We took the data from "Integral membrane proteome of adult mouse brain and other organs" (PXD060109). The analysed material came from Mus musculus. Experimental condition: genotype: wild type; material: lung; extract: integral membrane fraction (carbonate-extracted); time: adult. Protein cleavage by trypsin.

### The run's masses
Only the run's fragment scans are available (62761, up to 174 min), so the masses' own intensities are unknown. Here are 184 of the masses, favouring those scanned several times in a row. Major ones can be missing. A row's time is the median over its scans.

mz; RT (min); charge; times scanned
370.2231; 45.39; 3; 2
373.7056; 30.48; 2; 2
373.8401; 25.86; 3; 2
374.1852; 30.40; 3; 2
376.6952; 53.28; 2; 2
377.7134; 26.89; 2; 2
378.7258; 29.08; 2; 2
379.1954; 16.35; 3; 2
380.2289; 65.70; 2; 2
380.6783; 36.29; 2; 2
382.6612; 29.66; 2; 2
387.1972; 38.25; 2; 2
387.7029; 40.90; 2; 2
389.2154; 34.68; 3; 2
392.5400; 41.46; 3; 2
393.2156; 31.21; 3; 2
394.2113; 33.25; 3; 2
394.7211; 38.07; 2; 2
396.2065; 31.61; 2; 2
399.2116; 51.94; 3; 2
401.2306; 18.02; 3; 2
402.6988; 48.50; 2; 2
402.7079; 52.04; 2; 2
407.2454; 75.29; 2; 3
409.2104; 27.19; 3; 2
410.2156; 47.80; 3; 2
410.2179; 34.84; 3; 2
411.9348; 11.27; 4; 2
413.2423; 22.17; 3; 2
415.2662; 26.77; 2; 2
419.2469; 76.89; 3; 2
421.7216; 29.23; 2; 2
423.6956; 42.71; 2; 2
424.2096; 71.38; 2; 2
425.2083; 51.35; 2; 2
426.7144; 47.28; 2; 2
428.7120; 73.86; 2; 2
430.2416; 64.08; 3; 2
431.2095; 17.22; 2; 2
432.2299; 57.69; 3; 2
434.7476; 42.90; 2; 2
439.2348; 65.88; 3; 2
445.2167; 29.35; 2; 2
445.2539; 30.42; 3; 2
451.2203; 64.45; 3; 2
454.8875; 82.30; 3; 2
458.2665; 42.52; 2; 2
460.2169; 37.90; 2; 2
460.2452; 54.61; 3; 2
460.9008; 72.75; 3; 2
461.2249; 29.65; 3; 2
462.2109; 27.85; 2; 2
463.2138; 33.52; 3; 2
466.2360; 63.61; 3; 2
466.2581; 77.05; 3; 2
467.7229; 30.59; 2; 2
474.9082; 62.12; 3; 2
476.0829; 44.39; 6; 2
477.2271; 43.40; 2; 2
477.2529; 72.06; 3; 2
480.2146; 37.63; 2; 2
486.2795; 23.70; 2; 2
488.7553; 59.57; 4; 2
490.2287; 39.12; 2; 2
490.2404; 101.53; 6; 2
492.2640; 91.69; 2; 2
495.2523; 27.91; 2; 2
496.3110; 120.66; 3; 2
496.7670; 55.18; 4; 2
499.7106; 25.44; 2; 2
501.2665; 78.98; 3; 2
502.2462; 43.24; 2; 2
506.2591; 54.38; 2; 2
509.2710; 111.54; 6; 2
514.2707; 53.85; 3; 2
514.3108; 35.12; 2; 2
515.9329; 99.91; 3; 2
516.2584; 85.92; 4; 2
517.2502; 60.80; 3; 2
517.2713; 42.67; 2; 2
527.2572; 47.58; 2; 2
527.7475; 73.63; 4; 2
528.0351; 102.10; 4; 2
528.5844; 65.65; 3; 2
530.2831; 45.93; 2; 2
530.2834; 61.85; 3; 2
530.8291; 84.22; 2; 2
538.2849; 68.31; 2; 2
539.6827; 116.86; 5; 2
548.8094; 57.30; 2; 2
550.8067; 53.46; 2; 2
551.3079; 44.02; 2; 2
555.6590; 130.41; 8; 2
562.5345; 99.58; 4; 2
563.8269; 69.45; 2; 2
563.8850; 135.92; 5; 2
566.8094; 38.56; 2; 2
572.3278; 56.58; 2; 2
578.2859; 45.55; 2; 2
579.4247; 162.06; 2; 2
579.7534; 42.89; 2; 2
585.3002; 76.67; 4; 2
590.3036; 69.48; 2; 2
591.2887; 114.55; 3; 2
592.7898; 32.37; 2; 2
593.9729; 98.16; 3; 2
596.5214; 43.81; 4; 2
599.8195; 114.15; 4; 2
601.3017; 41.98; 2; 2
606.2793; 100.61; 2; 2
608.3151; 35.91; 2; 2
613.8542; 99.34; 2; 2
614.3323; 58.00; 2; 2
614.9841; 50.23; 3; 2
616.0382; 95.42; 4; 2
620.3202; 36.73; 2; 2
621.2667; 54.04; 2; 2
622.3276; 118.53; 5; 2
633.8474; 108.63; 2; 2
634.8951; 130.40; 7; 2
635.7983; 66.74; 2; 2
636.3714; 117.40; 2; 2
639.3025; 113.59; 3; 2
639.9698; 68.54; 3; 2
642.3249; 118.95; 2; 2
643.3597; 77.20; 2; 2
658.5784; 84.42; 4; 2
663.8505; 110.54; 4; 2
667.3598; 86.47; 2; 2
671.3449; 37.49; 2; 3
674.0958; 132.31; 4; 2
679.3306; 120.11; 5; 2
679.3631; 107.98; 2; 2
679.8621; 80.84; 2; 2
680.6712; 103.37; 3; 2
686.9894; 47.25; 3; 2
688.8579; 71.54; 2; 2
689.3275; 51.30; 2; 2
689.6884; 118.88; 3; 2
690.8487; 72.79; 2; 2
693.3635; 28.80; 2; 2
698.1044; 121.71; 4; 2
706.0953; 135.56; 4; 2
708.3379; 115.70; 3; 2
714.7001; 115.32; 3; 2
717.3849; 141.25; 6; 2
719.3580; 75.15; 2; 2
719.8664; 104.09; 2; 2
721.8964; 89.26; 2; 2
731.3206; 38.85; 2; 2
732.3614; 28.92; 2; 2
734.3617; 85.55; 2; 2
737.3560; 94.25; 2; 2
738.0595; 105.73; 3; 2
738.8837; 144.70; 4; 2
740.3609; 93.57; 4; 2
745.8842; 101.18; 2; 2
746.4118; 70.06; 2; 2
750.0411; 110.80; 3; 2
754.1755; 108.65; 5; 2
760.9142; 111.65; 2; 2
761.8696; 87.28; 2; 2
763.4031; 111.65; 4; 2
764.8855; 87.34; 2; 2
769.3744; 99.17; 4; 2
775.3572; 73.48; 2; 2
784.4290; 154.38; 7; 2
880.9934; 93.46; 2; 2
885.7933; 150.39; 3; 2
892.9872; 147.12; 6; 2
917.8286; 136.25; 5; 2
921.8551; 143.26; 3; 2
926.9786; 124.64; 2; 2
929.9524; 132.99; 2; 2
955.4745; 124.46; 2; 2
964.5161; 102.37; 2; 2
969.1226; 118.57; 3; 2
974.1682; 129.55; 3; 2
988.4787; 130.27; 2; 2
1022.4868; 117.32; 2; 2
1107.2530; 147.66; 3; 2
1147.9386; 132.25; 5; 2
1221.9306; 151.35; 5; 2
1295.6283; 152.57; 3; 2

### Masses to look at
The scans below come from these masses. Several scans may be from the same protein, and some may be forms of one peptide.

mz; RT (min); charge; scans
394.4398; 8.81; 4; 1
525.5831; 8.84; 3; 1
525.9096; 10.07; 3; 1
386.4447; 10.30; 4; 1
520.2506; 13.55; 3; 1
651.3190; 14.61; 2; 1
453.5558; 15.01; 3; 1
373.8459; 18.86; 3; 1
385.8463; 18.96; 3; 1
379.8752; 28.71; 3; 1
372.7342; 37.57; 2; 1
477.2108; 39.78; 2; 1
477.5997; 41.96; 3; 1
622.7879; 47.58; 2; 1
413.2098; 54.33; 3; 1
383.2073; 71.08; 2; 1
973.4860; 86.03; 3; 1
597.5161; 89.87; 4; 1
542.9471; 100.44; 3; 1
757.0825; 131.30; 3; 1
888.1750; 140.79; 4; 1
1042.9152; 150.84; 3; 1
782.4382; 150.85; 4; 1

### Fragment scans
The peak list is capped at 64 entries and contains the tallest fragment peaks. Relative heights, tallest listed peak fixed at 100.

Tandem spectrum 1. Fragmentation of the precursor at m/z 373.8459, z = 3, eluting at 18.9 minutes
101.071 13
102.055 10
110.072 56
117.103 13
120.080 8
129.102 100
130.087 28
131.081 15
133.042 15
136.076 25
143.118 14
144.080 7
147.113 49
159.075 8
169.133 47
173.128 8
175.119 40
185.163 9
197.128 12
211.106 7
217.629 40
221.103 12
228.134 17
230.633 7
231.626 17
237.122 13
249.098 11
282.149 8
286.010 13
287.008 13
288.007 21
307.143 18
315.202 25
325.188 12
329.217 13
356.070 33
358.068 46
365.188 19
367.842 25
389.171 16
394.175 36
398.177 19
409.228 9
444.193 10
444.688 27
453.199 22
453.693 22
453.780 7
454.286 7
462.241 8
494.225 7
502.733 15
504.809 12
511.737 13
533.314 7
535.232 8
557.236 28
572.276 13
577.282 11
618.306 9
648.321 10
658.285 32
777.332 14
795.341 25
First choice: NLHPTYSC(+57.02)K
Posterior probability: 0.99
Protein: Thyroid hormone receptor alpha (Thra, P63058)
Explained peaks: 110.072: imm. H, 129.102: y1-H2O+, 130.087: y1-NH3+, 133.042: imm. C(cam), 136.076: imm. Y, 147.113: y1+, 211.106: b2-NH3+, 228.134: b2+, 231.626: b4++, 282.149: b5++, 307.143: y2+, 365.188: b3+, 367.842: parent-H2O+++, 394.175: y3+, 462.241: b4+, 557.236: y4+, 658.285: y5+

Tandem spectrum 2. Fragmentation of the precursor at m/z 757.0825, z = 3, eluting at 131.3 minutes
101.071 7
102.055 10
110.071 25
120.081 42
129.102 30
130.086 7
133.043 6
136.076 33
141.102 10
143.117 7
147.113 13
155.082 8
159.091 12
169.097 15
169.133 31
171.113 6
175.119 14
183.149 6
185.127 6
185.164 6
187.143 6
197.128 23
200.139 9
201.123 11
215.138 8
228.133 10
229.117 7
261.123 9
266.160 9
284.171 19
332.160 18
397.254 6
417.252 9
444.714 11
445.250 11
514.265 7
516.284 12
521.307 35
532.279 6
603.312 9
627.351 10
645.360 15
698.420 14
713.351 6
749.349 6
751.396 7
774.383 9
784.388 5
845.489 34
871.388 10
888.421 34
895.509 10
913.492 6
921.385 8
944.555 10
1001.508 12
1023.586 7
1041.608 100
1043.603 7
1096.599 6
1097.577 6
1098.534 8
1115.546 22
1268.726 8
First choice: APYIASGNNLNIPVFSTLIHK
Posterior probability: 0.95
Competing matches: PAYIASGNNLNIPVFSTLIHK, probability 0.05
Protein: Glycerol-3-phosphate acyltransferase 1, mitochondrial (Gpam, Q61586)
Explained peaks (best match): 110.071: imm. H, 120.081: imm. F, 129.102: y1-H2O+, 130.086: y1-NH3+, 136.076: imm. Y, 141.102: a2+, 147.113: y1+, 169.097: b2+, 169.133: int. PV-CO, 185.127: int. IA, 187.143: int. TL-CO, 197.128: int. PV, 200.139: int. NL-CO, 215.138: int. TL, 228.133: int. NL, 261.123: int. PY, 266.160: y2-H2O+, 284.171: y2+, 332.160: b3+, 397.254: y3+, 516.284: b5+, 521.307: y9++, 532.279: int. PYIAS, 603.312: b6+, 645.360: int. PVFSTL, 698.420: y6+, 774.383: b8+, 845.489: y7+, 871.388: b9-NH3+, 888.421: b9+, 944.555: y8+, 1001.508: b10+, 1041.608: y9+, 1115.546: b11+, 1268.726: y11+

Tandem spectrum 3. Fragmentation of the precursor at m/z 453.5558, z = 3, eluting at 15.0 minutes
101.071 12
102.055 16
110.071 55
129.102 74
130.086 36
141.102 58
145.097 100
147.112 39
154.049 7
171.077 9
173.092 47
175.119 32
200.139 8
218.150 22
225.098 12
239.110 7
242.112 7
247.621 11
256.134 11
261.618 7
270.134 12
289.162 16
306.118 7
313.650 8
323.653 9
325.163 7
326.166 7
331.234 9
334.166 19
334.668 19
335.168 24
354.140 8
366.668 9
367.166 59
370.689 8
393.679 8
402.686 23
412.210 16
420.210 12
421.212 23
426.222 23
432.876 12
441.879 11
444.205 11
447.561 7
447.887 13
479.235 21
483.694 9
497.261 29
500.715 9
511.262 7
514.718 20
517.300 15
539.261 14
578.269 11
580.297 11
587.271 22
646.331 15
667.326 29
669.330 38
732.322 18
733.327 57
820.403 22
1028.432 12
First choice: K(+57.02)SEHSSEGELAK
Posterior probability: 0.50
Competing matches: (+57.02)-KSEHSSEGELAK, probability 0.35
Protein: Basigin (Bsg, P18572)
Explained peaks (best match): 102.055: imm. E, 110.071: imm. H, 129.102: y1-H2O+, 130.086: y1-NH3+, 147.112: y1+, 200.139: y2-H2O+, 218.150: y2+, 256.134: b2-NH3+, 261.618: b4-NH3++, 270.134: b4++, 313.650: b5++, 331.234: y3+, 354.140: int. SEH, 447.561: parent-H2O+++, 447.887: parent-NH3+++, 479.235: y9++, 511.262: a4+, 514.718: b9++, 517.300: y5+, 539.261: b4+, 578.269: y11-H2O++, 587.271: y11++, 646.331: y6+, 820.403: y8+, 1028.432: b9+

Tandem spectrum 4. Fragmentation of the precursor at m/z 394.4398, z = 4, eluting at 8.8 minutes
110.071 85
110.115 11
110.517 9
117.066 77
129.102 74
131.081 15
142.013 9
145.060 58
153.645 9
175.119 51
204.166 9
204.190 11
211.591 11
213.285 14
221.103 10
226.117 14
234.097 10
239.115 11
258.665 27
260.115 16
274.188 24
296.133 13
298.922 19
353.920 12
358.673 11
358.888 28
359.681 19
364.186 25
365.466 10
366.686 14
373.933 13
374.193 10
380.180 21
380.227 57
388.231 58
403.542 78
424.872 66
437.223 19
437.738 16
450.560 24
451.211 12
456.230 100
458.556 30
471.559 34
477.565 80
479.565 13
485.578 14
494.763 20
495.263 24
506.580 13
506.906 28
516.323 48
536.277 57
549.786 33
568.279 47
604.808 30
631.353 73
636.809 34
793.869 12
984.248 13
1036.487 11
First choice: GSGTHM(+15.99)NDKDKNVR
Posterior probability: 0.99
Protein: Basigin (Bsg, P18572)
Explained peaks: 110.071: imm. H, 117.066: a2+, 145.060: b2+, 175.119: y1+, 211.591: b5-H2O++, 221.103: int. TH-H2O, 239.115: int. TH, 258.665: y4++, 274.188: y2+, 296.133: int. GTH, 380.227: y6++, 388.231: y3+, 424.872: y10+++, 437.738: y7++, 458.556: y11+++, 477.565: y12+++, 494.763: y8++, 495.263: y8++ isotope, 506.580: y13+++, 516.323: y4+, 536.277: y9-CH4SO++, 568.279: y9++, 604.808: y10-CH4SO++, 631.353: y5+, 636.809: y10++

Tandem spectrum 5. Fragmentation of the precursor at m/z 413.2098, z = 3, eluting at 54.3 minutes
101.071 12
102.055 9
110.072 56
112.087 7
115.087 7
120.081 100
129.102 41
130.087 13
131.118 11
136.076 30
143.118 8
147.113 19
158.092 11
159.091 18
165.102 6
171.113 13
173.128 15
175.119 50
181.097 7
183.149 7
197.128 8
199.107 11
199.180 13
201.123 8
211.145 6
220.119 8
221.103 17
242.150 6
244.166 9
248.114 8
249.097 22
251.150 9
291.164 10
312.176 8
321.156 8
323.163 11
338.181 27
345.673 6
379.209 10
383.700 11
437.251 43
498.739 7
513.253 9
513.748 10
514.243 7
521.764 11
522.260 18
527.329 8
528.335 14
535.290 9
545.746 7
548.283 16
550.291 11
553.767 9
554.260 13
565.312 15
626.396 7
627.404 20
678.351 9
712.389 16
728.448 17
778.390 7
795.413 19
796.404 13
First choice: LQHM(+15.99)FQVYR
Posterior probability: 0.99
Protein: Antigen-presenting glycoprotein CD1d1 (Cd1d1, P11609) (or a close relative)
Explained peaks: 101.071: imm. Q, 110.072: imm. H, 112.087: imm. R-NH3, 120.081: imm. F, 136.076: imm. Y, 158.092: y1-NH3+, 175.119: y1+, 242.150: b2+, 321.156: y2-NH3+, 338.181: y2+, 379.209: b3+, 437.251: y3+, 498.739: y7++, 548.283: y4-NH3+, 554.260: y8-NH3++, 565.312: y4+, 795.413: y6-CH4SO+

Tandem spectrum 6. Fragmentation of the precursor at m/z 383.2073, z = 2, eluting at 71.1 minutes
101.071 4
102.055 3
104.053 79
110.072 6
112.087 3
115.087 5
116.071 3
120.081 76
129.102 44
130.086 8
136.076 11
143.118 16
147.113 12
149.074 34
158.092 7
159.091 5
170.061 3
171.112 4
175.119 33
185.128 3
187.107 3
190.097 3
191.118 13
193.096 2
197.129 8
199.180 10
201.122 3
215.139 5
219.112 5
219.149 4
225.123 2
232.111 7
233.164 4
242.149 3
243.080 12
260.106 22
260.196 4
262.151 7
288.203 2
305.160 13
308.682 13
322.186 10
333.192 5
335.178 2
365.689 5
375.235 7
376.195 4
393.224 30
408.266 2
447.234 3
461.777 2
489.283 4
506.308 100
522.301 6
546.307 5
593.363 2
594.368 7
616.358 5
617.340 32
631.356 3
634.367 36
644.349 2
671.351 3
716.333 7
First choice: GALMAFR
Posterior probability: 0.90
Protein: ELMO domain-containing protein 3 (Elmod3, Q91YP6)
Explained peaks: 101.071: a2+, 104.053: imm. M, 112.087: imm. R-NH3, 120.081: imm. F, 158.092: y1-NH3+, 175.119: y1+, 242.149: b3+, 305.160: y2-NH3+, 322.186: y2+, 376.195: y3-NH3+, 393.224: y3+

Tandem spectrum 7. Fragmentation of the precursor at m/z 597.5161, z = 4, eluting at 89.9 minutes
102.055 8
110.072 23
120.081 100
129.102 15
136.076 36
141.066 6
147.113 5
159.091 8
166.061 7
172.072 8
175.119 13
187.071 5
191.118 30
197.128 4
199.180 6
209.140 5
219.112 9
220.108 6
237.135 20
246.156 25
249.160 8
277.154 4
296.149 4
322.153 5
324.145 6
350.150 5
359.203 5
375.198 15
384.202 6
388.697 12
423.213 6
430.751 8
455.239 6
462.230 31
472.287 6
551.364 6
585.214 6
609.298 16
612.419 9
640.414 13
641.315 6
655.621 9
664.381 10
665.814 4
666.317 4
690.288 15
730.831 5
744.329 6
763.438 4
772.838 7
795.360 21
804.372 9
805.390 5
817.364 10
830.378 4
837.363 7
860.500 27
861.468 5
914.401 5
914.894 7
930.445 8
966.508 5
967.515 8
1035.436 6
First choice: unidentified

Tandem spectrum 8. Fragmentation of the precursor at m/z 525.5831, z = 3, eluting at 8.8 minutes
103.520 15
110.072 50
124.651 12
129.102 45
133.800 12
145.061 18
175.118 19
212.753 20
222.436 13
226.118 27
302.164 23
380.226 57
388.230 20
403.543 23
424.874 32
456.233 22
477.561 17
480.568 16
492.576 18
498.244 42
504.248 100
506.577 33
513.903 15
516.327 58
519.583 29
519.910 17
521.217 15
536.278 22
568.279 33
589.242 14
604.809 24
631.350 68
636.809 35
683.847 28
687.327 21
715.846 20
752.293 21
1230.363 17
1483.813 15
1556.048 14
Same neutral mass as scan 4, in a different charge state and at about the same time. Shared peaks include that scan's y3+, y4+, y5+, y6++, y9++, y10++, y12+++ and y13+++.
First choice: GSGTHM(+15.99)NDKDKNVR
Posterior probability: 0.99
Protein: Basigin (Bsg, P18572)
Explained peaks: 110.072: imm. H, 145.061: b2+, 175.118: y1+, 380.226: y6++, 388.230: y3+, 477.561: y12+++, 504.248: parent-CH4SO+++, 506.577: y13+++, 516.327: y4+, 519.583: parent-H2O+++, 519.910: parent-NH3+++, 536.278: y9-CH4SO++, 568.279: y9++, 604.809: y10-CH4SO++, 631.350: y5+, 636.809: y10++, 683.847: y12-CH4SO++, 687.327: y11++, 715.846: y12++, 752.293: b8-CH4SO+

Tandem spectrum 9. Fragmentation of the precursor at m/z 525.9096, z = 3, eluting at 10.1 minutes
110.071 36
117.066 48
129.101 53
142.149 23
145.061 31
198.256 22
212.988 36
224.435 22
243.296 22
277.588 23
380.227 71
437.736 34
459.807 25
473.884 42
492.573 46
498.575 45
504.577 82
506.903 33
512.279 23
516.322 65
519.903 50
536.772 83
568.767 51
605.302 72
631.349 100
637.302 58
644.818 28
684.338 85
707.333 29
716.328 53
Relative to scan 4, this peptide measures about 0.98 Da heavier. Shared peaks include scan 4's b2+, y4+, y5+, y6++ and y7++. Shifted by that mass, divided by the ion's charge: that scan's y9++ to 568.767, y10++ to 637.302, y13+++ to 506.903.
First choice: GSGTHM(+15.99)N(+0.98)DKDKNVR
Posterior probability: 0.98
Protein: Basigin (Bsg, P18572)
Explained peaks: 110.071: imm. H, 117.066: a2+, 145.061: b2+, 380.227: y6++, 437.736: y7++, 504.577: parent-CH4SO+++, 506.903: y13+++, 516.322: y4+, 519.903: parent-H2O+++, 536.772: y9-CH4SO++, 568.767: y9++, 605.302: y10-CH4SO++, 631.349: y5+, 637.302: y10++, 684.338: y12-CH4SO++, 707.333: y12-H2O++, 716.328: y12++

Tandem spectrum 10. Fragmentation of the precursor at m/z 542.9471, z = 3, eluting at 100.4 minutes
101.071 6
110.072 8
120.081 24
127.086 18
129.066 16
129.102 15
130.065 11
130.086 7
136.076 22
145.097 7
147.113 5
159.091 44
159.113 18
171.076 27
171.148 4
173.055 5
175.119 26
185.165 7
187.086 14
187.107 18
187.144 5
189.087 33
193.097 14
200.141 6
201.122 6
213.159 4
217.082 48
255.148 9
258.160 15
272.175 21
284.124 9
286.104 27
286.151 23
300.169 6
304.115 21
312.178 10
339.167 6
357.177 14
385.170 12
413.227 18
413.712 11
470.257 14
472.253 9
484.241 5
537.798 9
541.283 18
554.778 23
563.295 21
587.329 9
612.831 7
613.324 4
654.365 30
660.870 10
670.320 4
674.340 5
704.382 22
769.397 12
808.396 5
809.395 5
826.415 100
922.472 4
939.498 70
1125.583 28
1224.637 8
First choice: TDSVVWLGDLQTHR
Posterior probability: 0.99
Protein: Antigen-presenting glycoprotein CD1d1 (Cd1d1, P11609)
Explained peaks: 101.071: imm. Q, 110.072: imm. H, 159.091: imm. W, 159.113: int. SV-CO, 173.055: int. GD, 175.119: y1+, 187.107: int. SV, 189.087: a2+, 217.082: b2+, 272.175: int. WL-CO, 286.104: b3-H2O+, 300.169: int. WL, 304.115: b3+, 312.178: y2+, 357.177: int. DLQ, 385.170: b4-H2O+, 413.227: y3+, 413.712: y7++, 470.257: y8++, 472.253: int. SVVW, 484.241: b5-H2O+, 541.283: y4+, 554.778: y9-NH3++, 563.295: y9++, 612.831: y10++, 654.365: y5+, 670.320: b6-H2O+, 769.397: y6+, 808.396: y7-H2O+, 809.395: y7-NH3+, 826.415: y7+, 922.472: y8-NH3+, 939.498: y8+, 1125.583: y9+, 1224.637: y10+

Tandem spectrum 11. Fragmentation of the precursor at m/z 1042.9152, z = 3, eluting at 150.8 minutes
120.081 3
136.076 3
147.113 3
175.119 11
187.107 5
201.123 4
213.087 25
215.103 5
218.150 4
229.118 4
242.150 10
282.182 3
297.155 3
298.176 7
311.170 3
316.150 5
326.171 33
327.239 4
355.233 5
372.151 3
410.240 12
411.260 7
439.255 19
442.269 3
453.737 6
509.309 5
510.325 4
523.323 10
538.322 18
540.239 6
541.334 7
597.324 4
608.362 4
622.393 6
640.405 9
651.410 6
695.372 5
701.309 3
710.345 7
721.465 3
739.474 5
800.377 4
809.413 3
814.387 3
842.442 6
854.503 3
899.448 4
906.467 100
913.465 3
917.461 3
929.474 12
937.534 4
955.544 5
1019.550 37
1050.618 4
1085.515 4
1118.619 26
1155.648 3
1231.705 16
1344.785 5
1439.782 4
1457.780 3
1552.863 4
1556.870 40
First choice: AGLLSVVVDTLSSNTIPDILVIPVGISYDR
Posterior probability: 0.99
Protein: Glycerol-3-phosphate acyltransferase 1, mitochondrial (Gpam, Q61586)
Explained peaks: 136.076: imm. Y, 175.119: y1+, 187.107: int. SV, 201.123: int. LS, 213.087: int. PD, 229.118: int. DI, 242.150: b3+, 326.171: int. IPD, 327.239: a4+, 355.233: b4+, 439.255: int. IPDI, 442.269: b5+, 453.737: y8++, 523.323: b6-H2O+, 538.322: int. PDILV, 540.239: y4+, 541.334: b6+, 622.393: b7-H2O+, 640.405: b7+, 651.410: int. PDILVI, 710.345: y6+, 721.465: b8-H2O+, 739.474: b8+, 809.413: y7+, 854.503: b9+, 906.467: y8+, 937.534: b10-H2O+, 955.544: b10+, 1019.550: y9+, 1050.618: b11-H2O+, 1118.619: y10+, 1231.705: y11+, 1344.785: y12+, 1439.782: b15-H2O+, 1457.780: b15+, 1552.863: b16-H2O+, 1556.870: y14+
Likely also present: DVTPAIMEDDELALDLDDLLSFSYQVAK [z=3] - 147.113: y1+, 215.103: b2+, 218.150: y2+, 316.150: b3+, 597.324: b6+, 695.372: y6+, 842.442: y7+, 929.474: y8+

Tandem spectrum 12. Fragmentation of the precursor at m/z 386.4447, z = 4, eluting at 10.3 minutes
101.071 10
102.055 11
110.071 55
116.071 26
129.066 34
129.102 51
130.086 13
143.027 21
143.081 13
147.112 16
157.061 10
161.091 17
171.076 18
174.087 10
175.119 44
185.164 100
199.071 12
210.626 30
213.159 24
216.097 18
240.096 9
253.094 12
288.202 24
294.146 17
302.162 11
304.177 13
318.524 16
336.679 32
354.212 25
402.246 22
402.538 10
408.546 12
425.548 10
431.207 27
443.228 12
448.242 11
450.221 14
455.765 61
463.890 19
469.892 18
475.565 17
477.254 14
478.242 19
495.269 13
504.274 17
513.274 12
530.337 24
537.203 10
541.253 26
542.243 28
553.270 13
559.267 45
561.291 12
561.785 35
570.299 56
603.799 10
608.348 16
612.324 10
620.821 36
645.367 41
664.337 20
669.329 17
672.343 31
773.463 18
First choice: TNSTNN(+0.98)HKDKNLR
Posterior probability: 0.85
Competing matches: TNSTN(+0.98)NHKDKNLR, probability 0.15
Protein: Neuroplastin (Nptn, P97300)
Explained peaks (best match): 110.071: imm. H, 175.119: y1+, 199.071: b2-NH3+, 216.097: b2+, 288.202: y2+, 304.177: y7+++, 402.246: y3+, 443.228: y11+++, 455.765: y7++, 504.274: y8-H2O++, 513.274: y8++, 530.337: y4+, 561.291: y9-H2O++, 561.785: y9-NH3++, 570.299: y9++, 620.821: y10++, 645.367: y5+, 664.337: y11++, 773.463: y6+

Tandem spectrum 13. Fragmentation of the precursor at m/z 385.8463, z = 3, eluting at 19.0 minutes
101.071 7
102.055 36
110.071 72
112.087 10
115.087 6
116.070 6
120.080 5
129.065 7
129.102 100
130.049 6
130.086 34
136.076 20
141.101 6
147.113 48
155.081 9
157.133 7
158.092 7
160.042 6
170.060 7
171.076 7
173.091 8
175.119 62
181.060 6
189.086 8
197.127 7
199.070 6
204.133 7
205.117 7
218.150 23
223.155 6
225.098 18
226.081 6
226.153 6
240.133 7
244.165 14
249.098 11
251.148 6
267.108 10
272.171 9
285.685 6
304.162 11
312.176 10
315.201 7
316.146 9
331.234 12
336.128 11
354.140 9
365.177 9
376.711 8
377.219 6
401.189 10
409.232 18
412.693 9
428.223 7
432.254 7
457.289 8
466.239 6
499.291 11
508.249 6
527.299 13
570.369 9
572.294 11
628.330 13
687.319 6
First choice: SEHSSEGE(-18.01)LAK
Posterior probability: 0.50
Competing matches: SEHSSE(-18.01)GELAK, probability 0.10; SEHS(-18.01)SEGELAK, probability 0.05; SEHSS(-18.01)EGELAK, probability 0.05
Protein: Basigin (Bsg, P18572), if the peptide is right
Explained peaks (best match): 102.055: imm. E, 110.071: imm. H, 129.102: y1-H2O+, 130.086: y1-NH3+, 147.113: y1+, 189.086: a2+, 199.070: b2-H2O+, 218.150: y2+, 331.234: y3+, 336.128: b3-H2O+, 354.140: b3+, 499.291: y5+, 628.330: y6+

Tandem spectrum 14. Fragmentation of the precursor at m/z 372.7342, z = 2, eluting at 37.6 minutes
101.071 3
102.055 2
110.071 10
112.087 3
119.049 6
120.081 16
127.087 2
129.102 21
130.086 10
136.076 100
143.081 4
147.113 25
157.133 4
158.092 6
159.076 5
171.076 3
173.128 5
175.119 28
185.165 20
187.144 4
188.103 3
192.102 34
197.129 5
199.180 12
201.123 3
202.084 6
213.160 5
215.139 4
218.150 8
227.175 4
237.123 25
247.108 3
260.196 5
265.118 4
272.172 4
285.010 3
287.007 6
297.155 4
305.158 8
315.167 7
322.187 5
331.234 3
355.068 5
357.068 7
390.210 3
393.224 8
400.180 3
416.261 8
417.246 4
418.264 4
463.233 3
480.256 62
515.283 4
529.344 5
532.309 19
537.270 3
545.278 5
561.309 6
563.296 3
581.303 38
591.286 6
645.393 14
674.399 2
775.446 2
First choice: VLNSLAK
Posterior probability: 0.99
Protein: Hormone-sensitive lipase (Lipe, P54310)
Explained peaks: 129.102: y1-H2O+, 130.086: y1-NH3+, 147.113: y1+, 185.165: a2+, 201.123: y2-NH3+, 213.160: b2+, 218.150: y2+, 331.234: y3+, 418.264: y4+, 515.283: y5-NH3+, 532.309: y5+, 645.393: y6+

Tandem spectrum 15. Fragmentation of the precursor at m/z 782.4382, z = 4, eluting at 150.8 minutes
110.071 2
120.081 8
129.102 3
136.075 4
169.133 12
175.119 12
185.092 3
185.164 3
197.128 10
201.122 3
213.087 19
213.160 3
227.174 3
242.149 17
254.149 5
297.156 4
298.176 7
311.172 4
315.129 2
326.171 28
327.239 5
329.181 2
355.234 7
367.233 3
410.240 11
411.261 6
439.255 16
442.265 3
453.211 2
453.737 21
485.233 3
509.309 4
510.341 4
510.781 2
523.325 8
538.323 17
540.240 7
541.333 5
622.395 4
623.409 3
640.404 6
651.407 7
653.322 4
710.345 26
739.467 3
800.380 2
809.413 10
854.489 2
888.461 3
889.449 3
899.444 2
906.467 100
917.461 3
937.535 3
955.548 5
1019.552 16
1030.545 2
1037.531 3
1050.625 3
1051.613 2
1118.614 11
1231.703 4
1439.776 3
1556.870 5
The same neutral mass as scan 11, at another charge and at about the same time. Recurring here: that scan's y6+, y7+, y8+, y8++, y9+, y10+, y11+ and y14+.
First choice: AGLLSVVVDTLSSNTIPDILVIPVGISYDR
Posterior probability: 0.99
Protein: Glycerol-3-phosphate acyltransferase 1, mitochondrial (Gpam, Q61586)
Explained peaks: 136.075: imm. Y, 169.133: int. PV-CO, 175.119: y1+, 185.092: int. PD-CO, 185.164: int. LV-CO, 197.128: int. PV, 201.122: int. LS, 213.087: int. PD, 213.160: int. LV, 227.174: int. LL, 242.149: b3+, 254.149: int. PVG, 311.172: int. NTI-H2O, 326.171: int. IPD, 327.239: a4+, 329.181: int. NTI, 355.234: b4+, 367.233: int. IPVG, 439.255: int. IPDI, 442.265: b5+, 453.211: y3+, 453.737: y8++, 523.325: b6-H2O+, 538.323: int. PDILV, 540.240: y4+, 541.333: b6+, 622.395: b7-H2O+, 640.404: b7+, 651.407: int. PDILVI, 653.322: y5+, 710.345: y6+, 739.467: b8+, 809.413: y7+, 854.489: b9+, 888.461: y8-H2O+, 889.449: y8-NH3+, 906.467: y8+, 937.535: b10-H2O+, 955.548: b10+, 1019.552: y9+, 1050.625: b11-H2O+, 1118.614: y10+, 1231.703: y11+, 1439.776: b15-H2O+, 1556.870: y14+

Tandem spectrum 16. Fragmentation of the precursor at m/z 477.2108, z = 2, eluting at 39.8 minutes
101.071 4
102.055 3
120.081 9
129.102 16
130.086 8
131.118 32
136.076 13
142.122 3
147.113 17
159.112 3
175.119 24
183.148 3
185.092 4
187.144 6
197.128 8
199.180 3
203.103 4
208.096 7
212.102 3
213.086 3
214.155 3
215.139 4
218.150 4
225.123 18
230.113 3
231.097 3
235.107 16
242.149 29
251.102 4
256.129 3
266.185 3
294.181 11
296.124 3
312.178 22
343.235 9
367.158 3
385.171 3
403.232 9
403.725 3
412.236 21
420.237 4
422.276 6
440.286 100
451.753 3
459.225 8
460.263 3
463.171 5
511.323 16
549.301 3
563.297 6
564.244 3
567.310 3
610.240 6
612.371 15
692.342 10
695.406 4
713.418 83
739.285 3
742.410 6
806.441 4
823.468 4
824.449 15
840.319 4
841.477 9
First choice: none found
A peptide near this m/z would explain some peaks: IQTTAPPVK [z=2] - 147.113: y1+, 242.149: b2+, 343.235: y3+, 440.286: y4+, 511.323: y5+, 612.371: y6+, 713.418: y7+, 841.477: y8+

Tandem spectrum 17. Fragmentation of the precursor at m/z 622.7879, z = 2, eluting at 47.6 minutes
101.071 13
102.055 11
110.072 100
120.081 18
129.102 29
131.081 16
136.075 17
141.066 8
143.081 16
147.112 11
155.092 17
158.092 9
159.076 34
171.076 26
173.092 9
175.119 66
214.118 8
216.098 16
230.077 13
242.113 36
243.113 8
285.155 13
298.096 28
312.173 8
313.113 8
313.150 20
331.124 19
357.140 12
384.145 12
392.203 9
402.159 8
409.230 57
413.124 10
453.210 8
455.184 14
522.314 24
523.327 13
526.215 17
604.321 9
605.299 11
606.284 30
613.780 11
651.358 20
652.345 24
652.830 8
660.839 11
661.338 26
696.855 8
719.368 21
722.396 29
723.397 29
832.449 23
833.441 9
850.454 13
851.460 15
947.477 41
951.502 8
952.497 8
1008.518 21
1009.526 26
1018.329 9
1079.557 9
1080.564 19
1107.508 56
First choice: HC(+57.02)DLLGSTGER
Posterior probability: 0.99
Protein: Hormone-sensitive lipase (Lipe, P54310)
Explained peaks: 102.055: imm. E, 110.072: imm. H, 158.092: y1-NH3+, 175.119: y1+, 298.096: b2+, 413.124: b3+, 606.284: y6+, 613.780: parent-H2O++, 719.368: y7+, 832.449: y8+, 947.477: y9+, 1107.508: y10+

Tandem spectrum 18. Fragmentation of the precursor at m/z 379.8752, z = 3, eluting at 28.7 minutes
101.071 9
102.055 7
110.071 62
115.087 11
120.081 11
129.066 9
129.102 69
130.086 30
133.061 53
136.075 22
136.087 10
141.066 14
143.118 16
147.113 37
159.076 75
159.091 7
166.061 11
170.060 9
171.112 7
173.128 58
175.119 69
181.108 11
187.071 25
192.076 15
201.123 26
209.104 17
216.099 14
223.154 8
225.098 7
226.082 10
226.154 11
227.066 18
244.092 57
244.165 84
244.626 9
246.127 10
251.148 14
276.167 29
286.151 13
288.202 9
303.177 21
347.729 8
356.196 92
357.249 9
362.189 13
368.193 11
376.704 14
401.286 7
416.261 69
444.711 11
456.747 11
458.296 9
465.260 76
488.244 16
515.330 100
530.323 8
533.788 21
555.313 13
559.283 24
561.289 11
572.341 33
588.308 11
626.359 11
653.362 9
First choice: KLFM(+15.99)ADLQR
Posterior probability: 0.30
Protein: Histone acetyltransferase KAT2B (Kat2b, Q9JHD1), if the peptide is right
Explained peaks: 101.071: imm. Q, 120.081: imm. F, 175.119: y1+, 286.151: y2-NH3+, 303.177: y2+, 416.261: y3+

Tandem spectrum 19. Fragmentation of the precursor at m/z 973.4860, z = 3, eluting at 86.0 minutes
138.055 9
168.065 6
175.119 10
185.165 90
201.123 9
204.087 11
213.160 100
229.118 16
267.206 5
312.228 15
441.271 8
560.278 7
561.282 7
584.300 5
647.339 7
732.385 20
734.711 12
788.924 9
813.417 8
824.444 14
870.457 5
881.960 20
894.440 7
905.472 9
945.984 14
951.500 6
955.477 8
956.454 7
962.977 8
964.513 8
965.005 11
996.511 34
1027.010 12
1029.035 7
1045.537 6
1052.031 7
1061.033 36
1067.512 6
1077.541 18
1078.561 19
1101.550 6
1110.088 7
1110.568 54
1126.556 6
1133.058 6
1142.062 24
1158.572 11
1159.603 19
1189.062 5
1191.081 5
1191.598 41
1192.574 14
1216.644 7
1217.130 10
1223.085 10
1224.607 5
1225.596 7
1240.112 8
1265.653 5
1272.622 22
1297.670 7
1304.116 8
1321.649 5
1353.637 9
First choice: none found

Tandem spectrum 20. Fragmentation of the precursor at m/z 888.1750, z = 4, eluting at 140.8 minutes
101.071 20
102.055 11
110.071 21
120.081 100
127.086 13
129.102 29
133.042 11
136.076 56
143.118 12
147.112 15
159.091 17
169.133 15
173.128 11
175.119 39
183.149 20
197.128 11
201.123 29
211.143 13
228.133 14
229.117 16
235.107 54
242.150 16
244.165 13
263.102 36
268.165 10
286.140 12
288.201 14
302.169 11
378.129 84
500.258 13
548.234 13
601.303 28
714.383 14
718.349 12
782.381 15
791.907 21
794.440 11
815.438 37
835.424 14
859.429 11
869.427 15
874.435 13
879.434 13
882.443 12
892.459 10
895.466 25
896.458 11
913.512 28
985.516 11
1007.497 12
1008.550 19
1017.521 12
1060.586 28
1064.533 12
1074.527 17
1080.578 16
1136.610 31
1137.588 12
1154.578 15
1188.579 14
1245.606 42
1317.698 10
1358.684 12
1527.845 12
First choice: DFDLGFSGNSEDVVM(+15.99)HAIQLLGNC(+57.02)VTITHTSR
Posterior probability: 0.90
Protein: Glycerol-3-phosphate acyltransferase 1, mitochondrial (Gpam, Q61586)
Explained peaks: 101.071: imm. Q, 102.055: imm. E, 110.071: imm. H, 120.081: imm. F, 133.042: imm. C(cam), 173.128: int. VT-CO, 175.119: y1+, 201.123: int. VT, 229.117: int. DL, 235.107: a2+, 242.150: int. IQ, 263.102: b2+, 286.140: int. DLG, 378.129: b3+, 500.258: y4+, 548.234: b5+, 601.303: y5+, 714.383: y6+, 791.907: y14-NH3++, 815.438: y7+, 1074.527: y9+, 1188.579: y10+, 1245.606: y11+, 1358.684: y12+

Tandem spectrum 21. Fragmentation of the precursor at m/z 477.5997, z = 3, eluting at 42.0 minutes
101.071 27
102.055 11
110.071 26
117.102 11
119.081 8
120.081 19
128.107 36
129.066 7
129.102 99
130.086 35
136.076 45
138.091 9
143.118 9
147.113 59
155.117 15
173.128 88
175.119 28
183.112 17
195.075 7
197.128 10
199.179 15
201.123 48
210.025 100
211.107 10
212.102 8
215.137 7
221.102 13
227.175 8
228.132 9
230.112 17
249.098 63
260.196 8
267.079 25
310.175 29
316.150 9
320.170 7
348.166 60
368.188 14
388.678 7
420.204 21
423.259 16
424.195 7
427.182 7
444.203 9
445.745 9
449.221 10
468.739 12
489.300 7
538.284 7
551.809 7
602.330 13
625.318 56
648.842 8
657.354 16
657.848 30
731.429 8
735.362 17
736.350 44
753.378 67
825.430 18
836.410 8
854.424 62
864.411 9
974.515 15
First choice: VQTKDQEIQTLK
Posterior probability: 0.90
Protein: Isoform 2 of Homer protein homolog 3 (Homer3, Q99JP6-2)
Explained peaks: 101.071: imm. Q, 102.055: imm. E, 129.102: y1-H2O+, 130.086: y1-NH3+, 147.113: y1+, 211.107: b2-NH3+, 228.132: b2+, 260.196: y2+, 489.300: y4+, 551.809: y9++, 602.330: y10++, 657.354: y11-H2O++, 657.848: y11-NH3++, 731.429: y6+, 974.515: y8+
Likely also present: VTQSDLYK [z=2] - 201.123: b2+, 310.175: y2+, 423.259: y3+, 538.284: y4+, 625.318: y5+, 753.378: y6+, 854.424: y7+

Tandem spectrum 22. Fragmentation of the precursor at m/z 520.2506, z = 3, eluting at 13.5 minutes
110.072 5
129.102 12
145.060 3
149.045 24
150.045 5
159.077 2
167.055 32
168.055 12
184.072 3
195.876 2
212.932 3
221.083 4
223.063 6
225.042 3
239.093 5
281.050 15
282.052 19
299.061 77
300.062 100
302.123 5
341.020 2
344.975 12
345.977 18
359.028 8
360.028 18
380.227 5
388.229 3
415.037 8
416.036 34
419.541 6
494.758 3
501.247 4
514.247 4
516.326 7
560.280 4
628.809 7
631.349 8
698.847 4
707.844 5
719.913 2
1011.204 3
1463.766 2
Compared with scan 8, this peptide measures about 16.00 Da lighter. The peaks in common include that scan's b2+, y3+, y4+, y5+ and y6++. Moved by the same mass, divided by the ion's charge: scan 8's y9++ to 560.280, y10++ to 628.809, y12++ to 707.844.
First choice: GSGTHMNDKDKNVR
Posterior probability: 0.90
Protein: Basigin (Bsg, P18572)
Explained peaks: 110.072: imm. H, 145.060: b2+, 184.072: b3-H2O+, 380.227: y6++, 388.229: y3+, 494.758: y8++, 514.247: parent-H2O+++, 516.326: y4+, 560.280: y9++, 628.809: y10++, 631.349: y5+, 707.844: y12++

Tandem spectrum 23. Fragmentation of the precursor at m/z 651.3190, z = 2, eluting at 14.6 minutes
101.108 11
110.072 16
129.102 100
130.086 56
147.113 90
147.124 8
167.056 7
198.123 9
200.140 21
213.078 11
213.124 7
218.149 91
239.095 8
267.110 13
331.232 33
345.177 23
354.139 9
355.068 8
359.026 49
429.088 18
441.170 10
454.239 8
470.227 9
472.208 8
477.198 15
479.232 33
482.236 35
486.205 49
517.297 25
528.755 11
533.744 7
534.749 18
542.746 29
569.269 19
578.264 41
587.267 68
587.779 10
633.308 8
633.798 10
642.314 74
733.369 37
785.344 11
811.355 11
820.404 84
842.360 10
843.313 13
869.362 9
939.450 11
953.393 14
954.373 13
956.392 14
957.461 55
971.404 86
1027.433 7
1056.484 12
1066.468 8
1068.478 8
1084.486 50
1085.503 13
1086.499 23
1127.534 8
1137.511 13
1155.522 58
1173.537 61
First choice: KSEHSSEGELAK
Posterior probability: 0.99
Protein: Basigin (Bsg, P18572)
Explained peaks: 101.108: a1+, 110.072: imm. H, 129.102: y1-H2O+, 130.086: y1-NH3+, 147.113: y1+, 198.123: b2-H2O+, 200.140: y2-H2O+, 218.149: y2+, 267.110: int. EH, 331.232: y3+, 345.177: b3+, 354.139: int. SEH, 441.170: int. SEHS, 454.239: a4+, 470.227: y9-H2O++, 477.198: b9-H2O++, 479.232: y9++, 482.236: b4+, 486.205: b9++, 517.297: y5+, 533.744: b10-H2O++, 534.749: y10-H2O++, 542.746: b10++, 569.269: b5+, 578.264: b11++, 587.267: y11++, 642.314: parent-H2O++, 733.369: y7+, 785.344: b7+, 820.404: y8+, 842.360: b8+, 939.450: y9-H2O+, 953.393: b9-H2O+, 954.373: b9-NH3+, 957.461: y9+, 971.404: b9+, 1066.468: b10-H2O+, 1084.486: b10+, 1086.499: y10+, 1127.534: a11+, 1137.511: b11-H2O+, 1155.522: b11+, 1173.537: y11+

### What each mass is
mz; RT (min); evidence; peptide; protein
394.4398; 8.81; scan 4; GSGTHM(+15.99)NDKDKNVR; Bsg
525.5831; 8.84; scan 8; GSGTHM(+15.99)NDKDKNVR; Bsg
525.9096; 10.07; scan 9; GSGTHM(+15.99)N(+0.98)DKDKNVR; Bsg
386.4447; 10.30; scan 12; TNSTNN(+0.98)HKDKNLR (site uncertain); Nptn
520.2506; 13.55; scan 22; GSGTHMNDKDKNVR; Bsg
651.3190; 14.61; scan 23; KSEHSSEGELAK; Bsg
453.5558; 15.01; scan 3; K(+57.02)SEHSSEGELAK (site uncertain); Bsg
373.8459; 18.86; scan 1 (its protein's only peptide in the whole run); NLHPTYSC(+57.02)K; Thra (rests on one peptide)
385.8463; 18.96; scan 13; SEHSSEGE(-18.01)LAK (uncertain); Bsg, if the peptide is right
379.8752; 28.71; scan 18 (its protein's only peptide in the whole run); KLFM(+15.99)ADLQR (only a guess); Kat2b, if the peptide is right (rests on one peptide)
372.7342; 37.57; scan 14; VLNSLAK; Lipe
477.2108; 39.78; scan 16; unknown; -
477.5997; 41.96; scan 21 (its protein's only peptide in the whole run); VQTKDQEIQTLK; Homer3 (rests on one peptide)
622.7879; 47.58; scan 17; HC(+57.02)DLLGSTGER; Lipe
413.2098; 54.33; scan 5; LQHM(+15.99)FQVYR; Cd1d1 (or a close relative)
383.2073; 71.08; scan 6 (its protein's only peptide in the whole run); GALMAFR; Elmod3 (rests on one peptide)
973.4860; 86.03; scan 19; unknown; -
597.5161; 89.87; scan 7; unknown; -
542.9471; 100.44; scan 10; TDSVVWLGDLQTHR; Cd1d1
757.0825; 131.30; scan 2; APYIASGNNLNIPVFSTLIHK; Gpam
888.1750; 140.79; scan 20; DFDLGFSGNSEDVVM(+15.99)HAIQLLGNC(+57.02)VTITHTSR; Gpam
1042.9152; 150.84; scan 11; AGLLSVVVDTLSSNTIPDILVIPVGISYDR; Gpam
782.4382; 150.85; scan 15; AGLLSVVVDTLSSNTIPDILVIPVGISYDR; Gpam

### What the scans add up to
- Scans 2, 11, 15 and 20: 3 peptides of Glycerol-3-phosphate acyltransferase 1, mitochondrial (Gpam, Q61586). These scans cover residues 250-270, 329-358 and 520-551 of its 827 residues.
- Scans 3, 4, 8, 9, 22 and 23: 2 peptides of Basigin (Bsg, P18572). These scans cover residues 228-239 and 371-384 of its 389 residues. Scan 13 may belong here too.
- Scans 5 and 10: 2 peptides of Antigen-presenting glycoprotein CD1d1 (Cd1d1, P11609). These scans cover residues 44-57 and 84-92 of its 336 residues. 1 of the peptides could also come from a close relative.
- Scans 14 and 17: 2 peptides of Hormone-sensitive lipase (Lipe, P54310). These scans cover residues 317-323 and 406-416 of its 759 residues.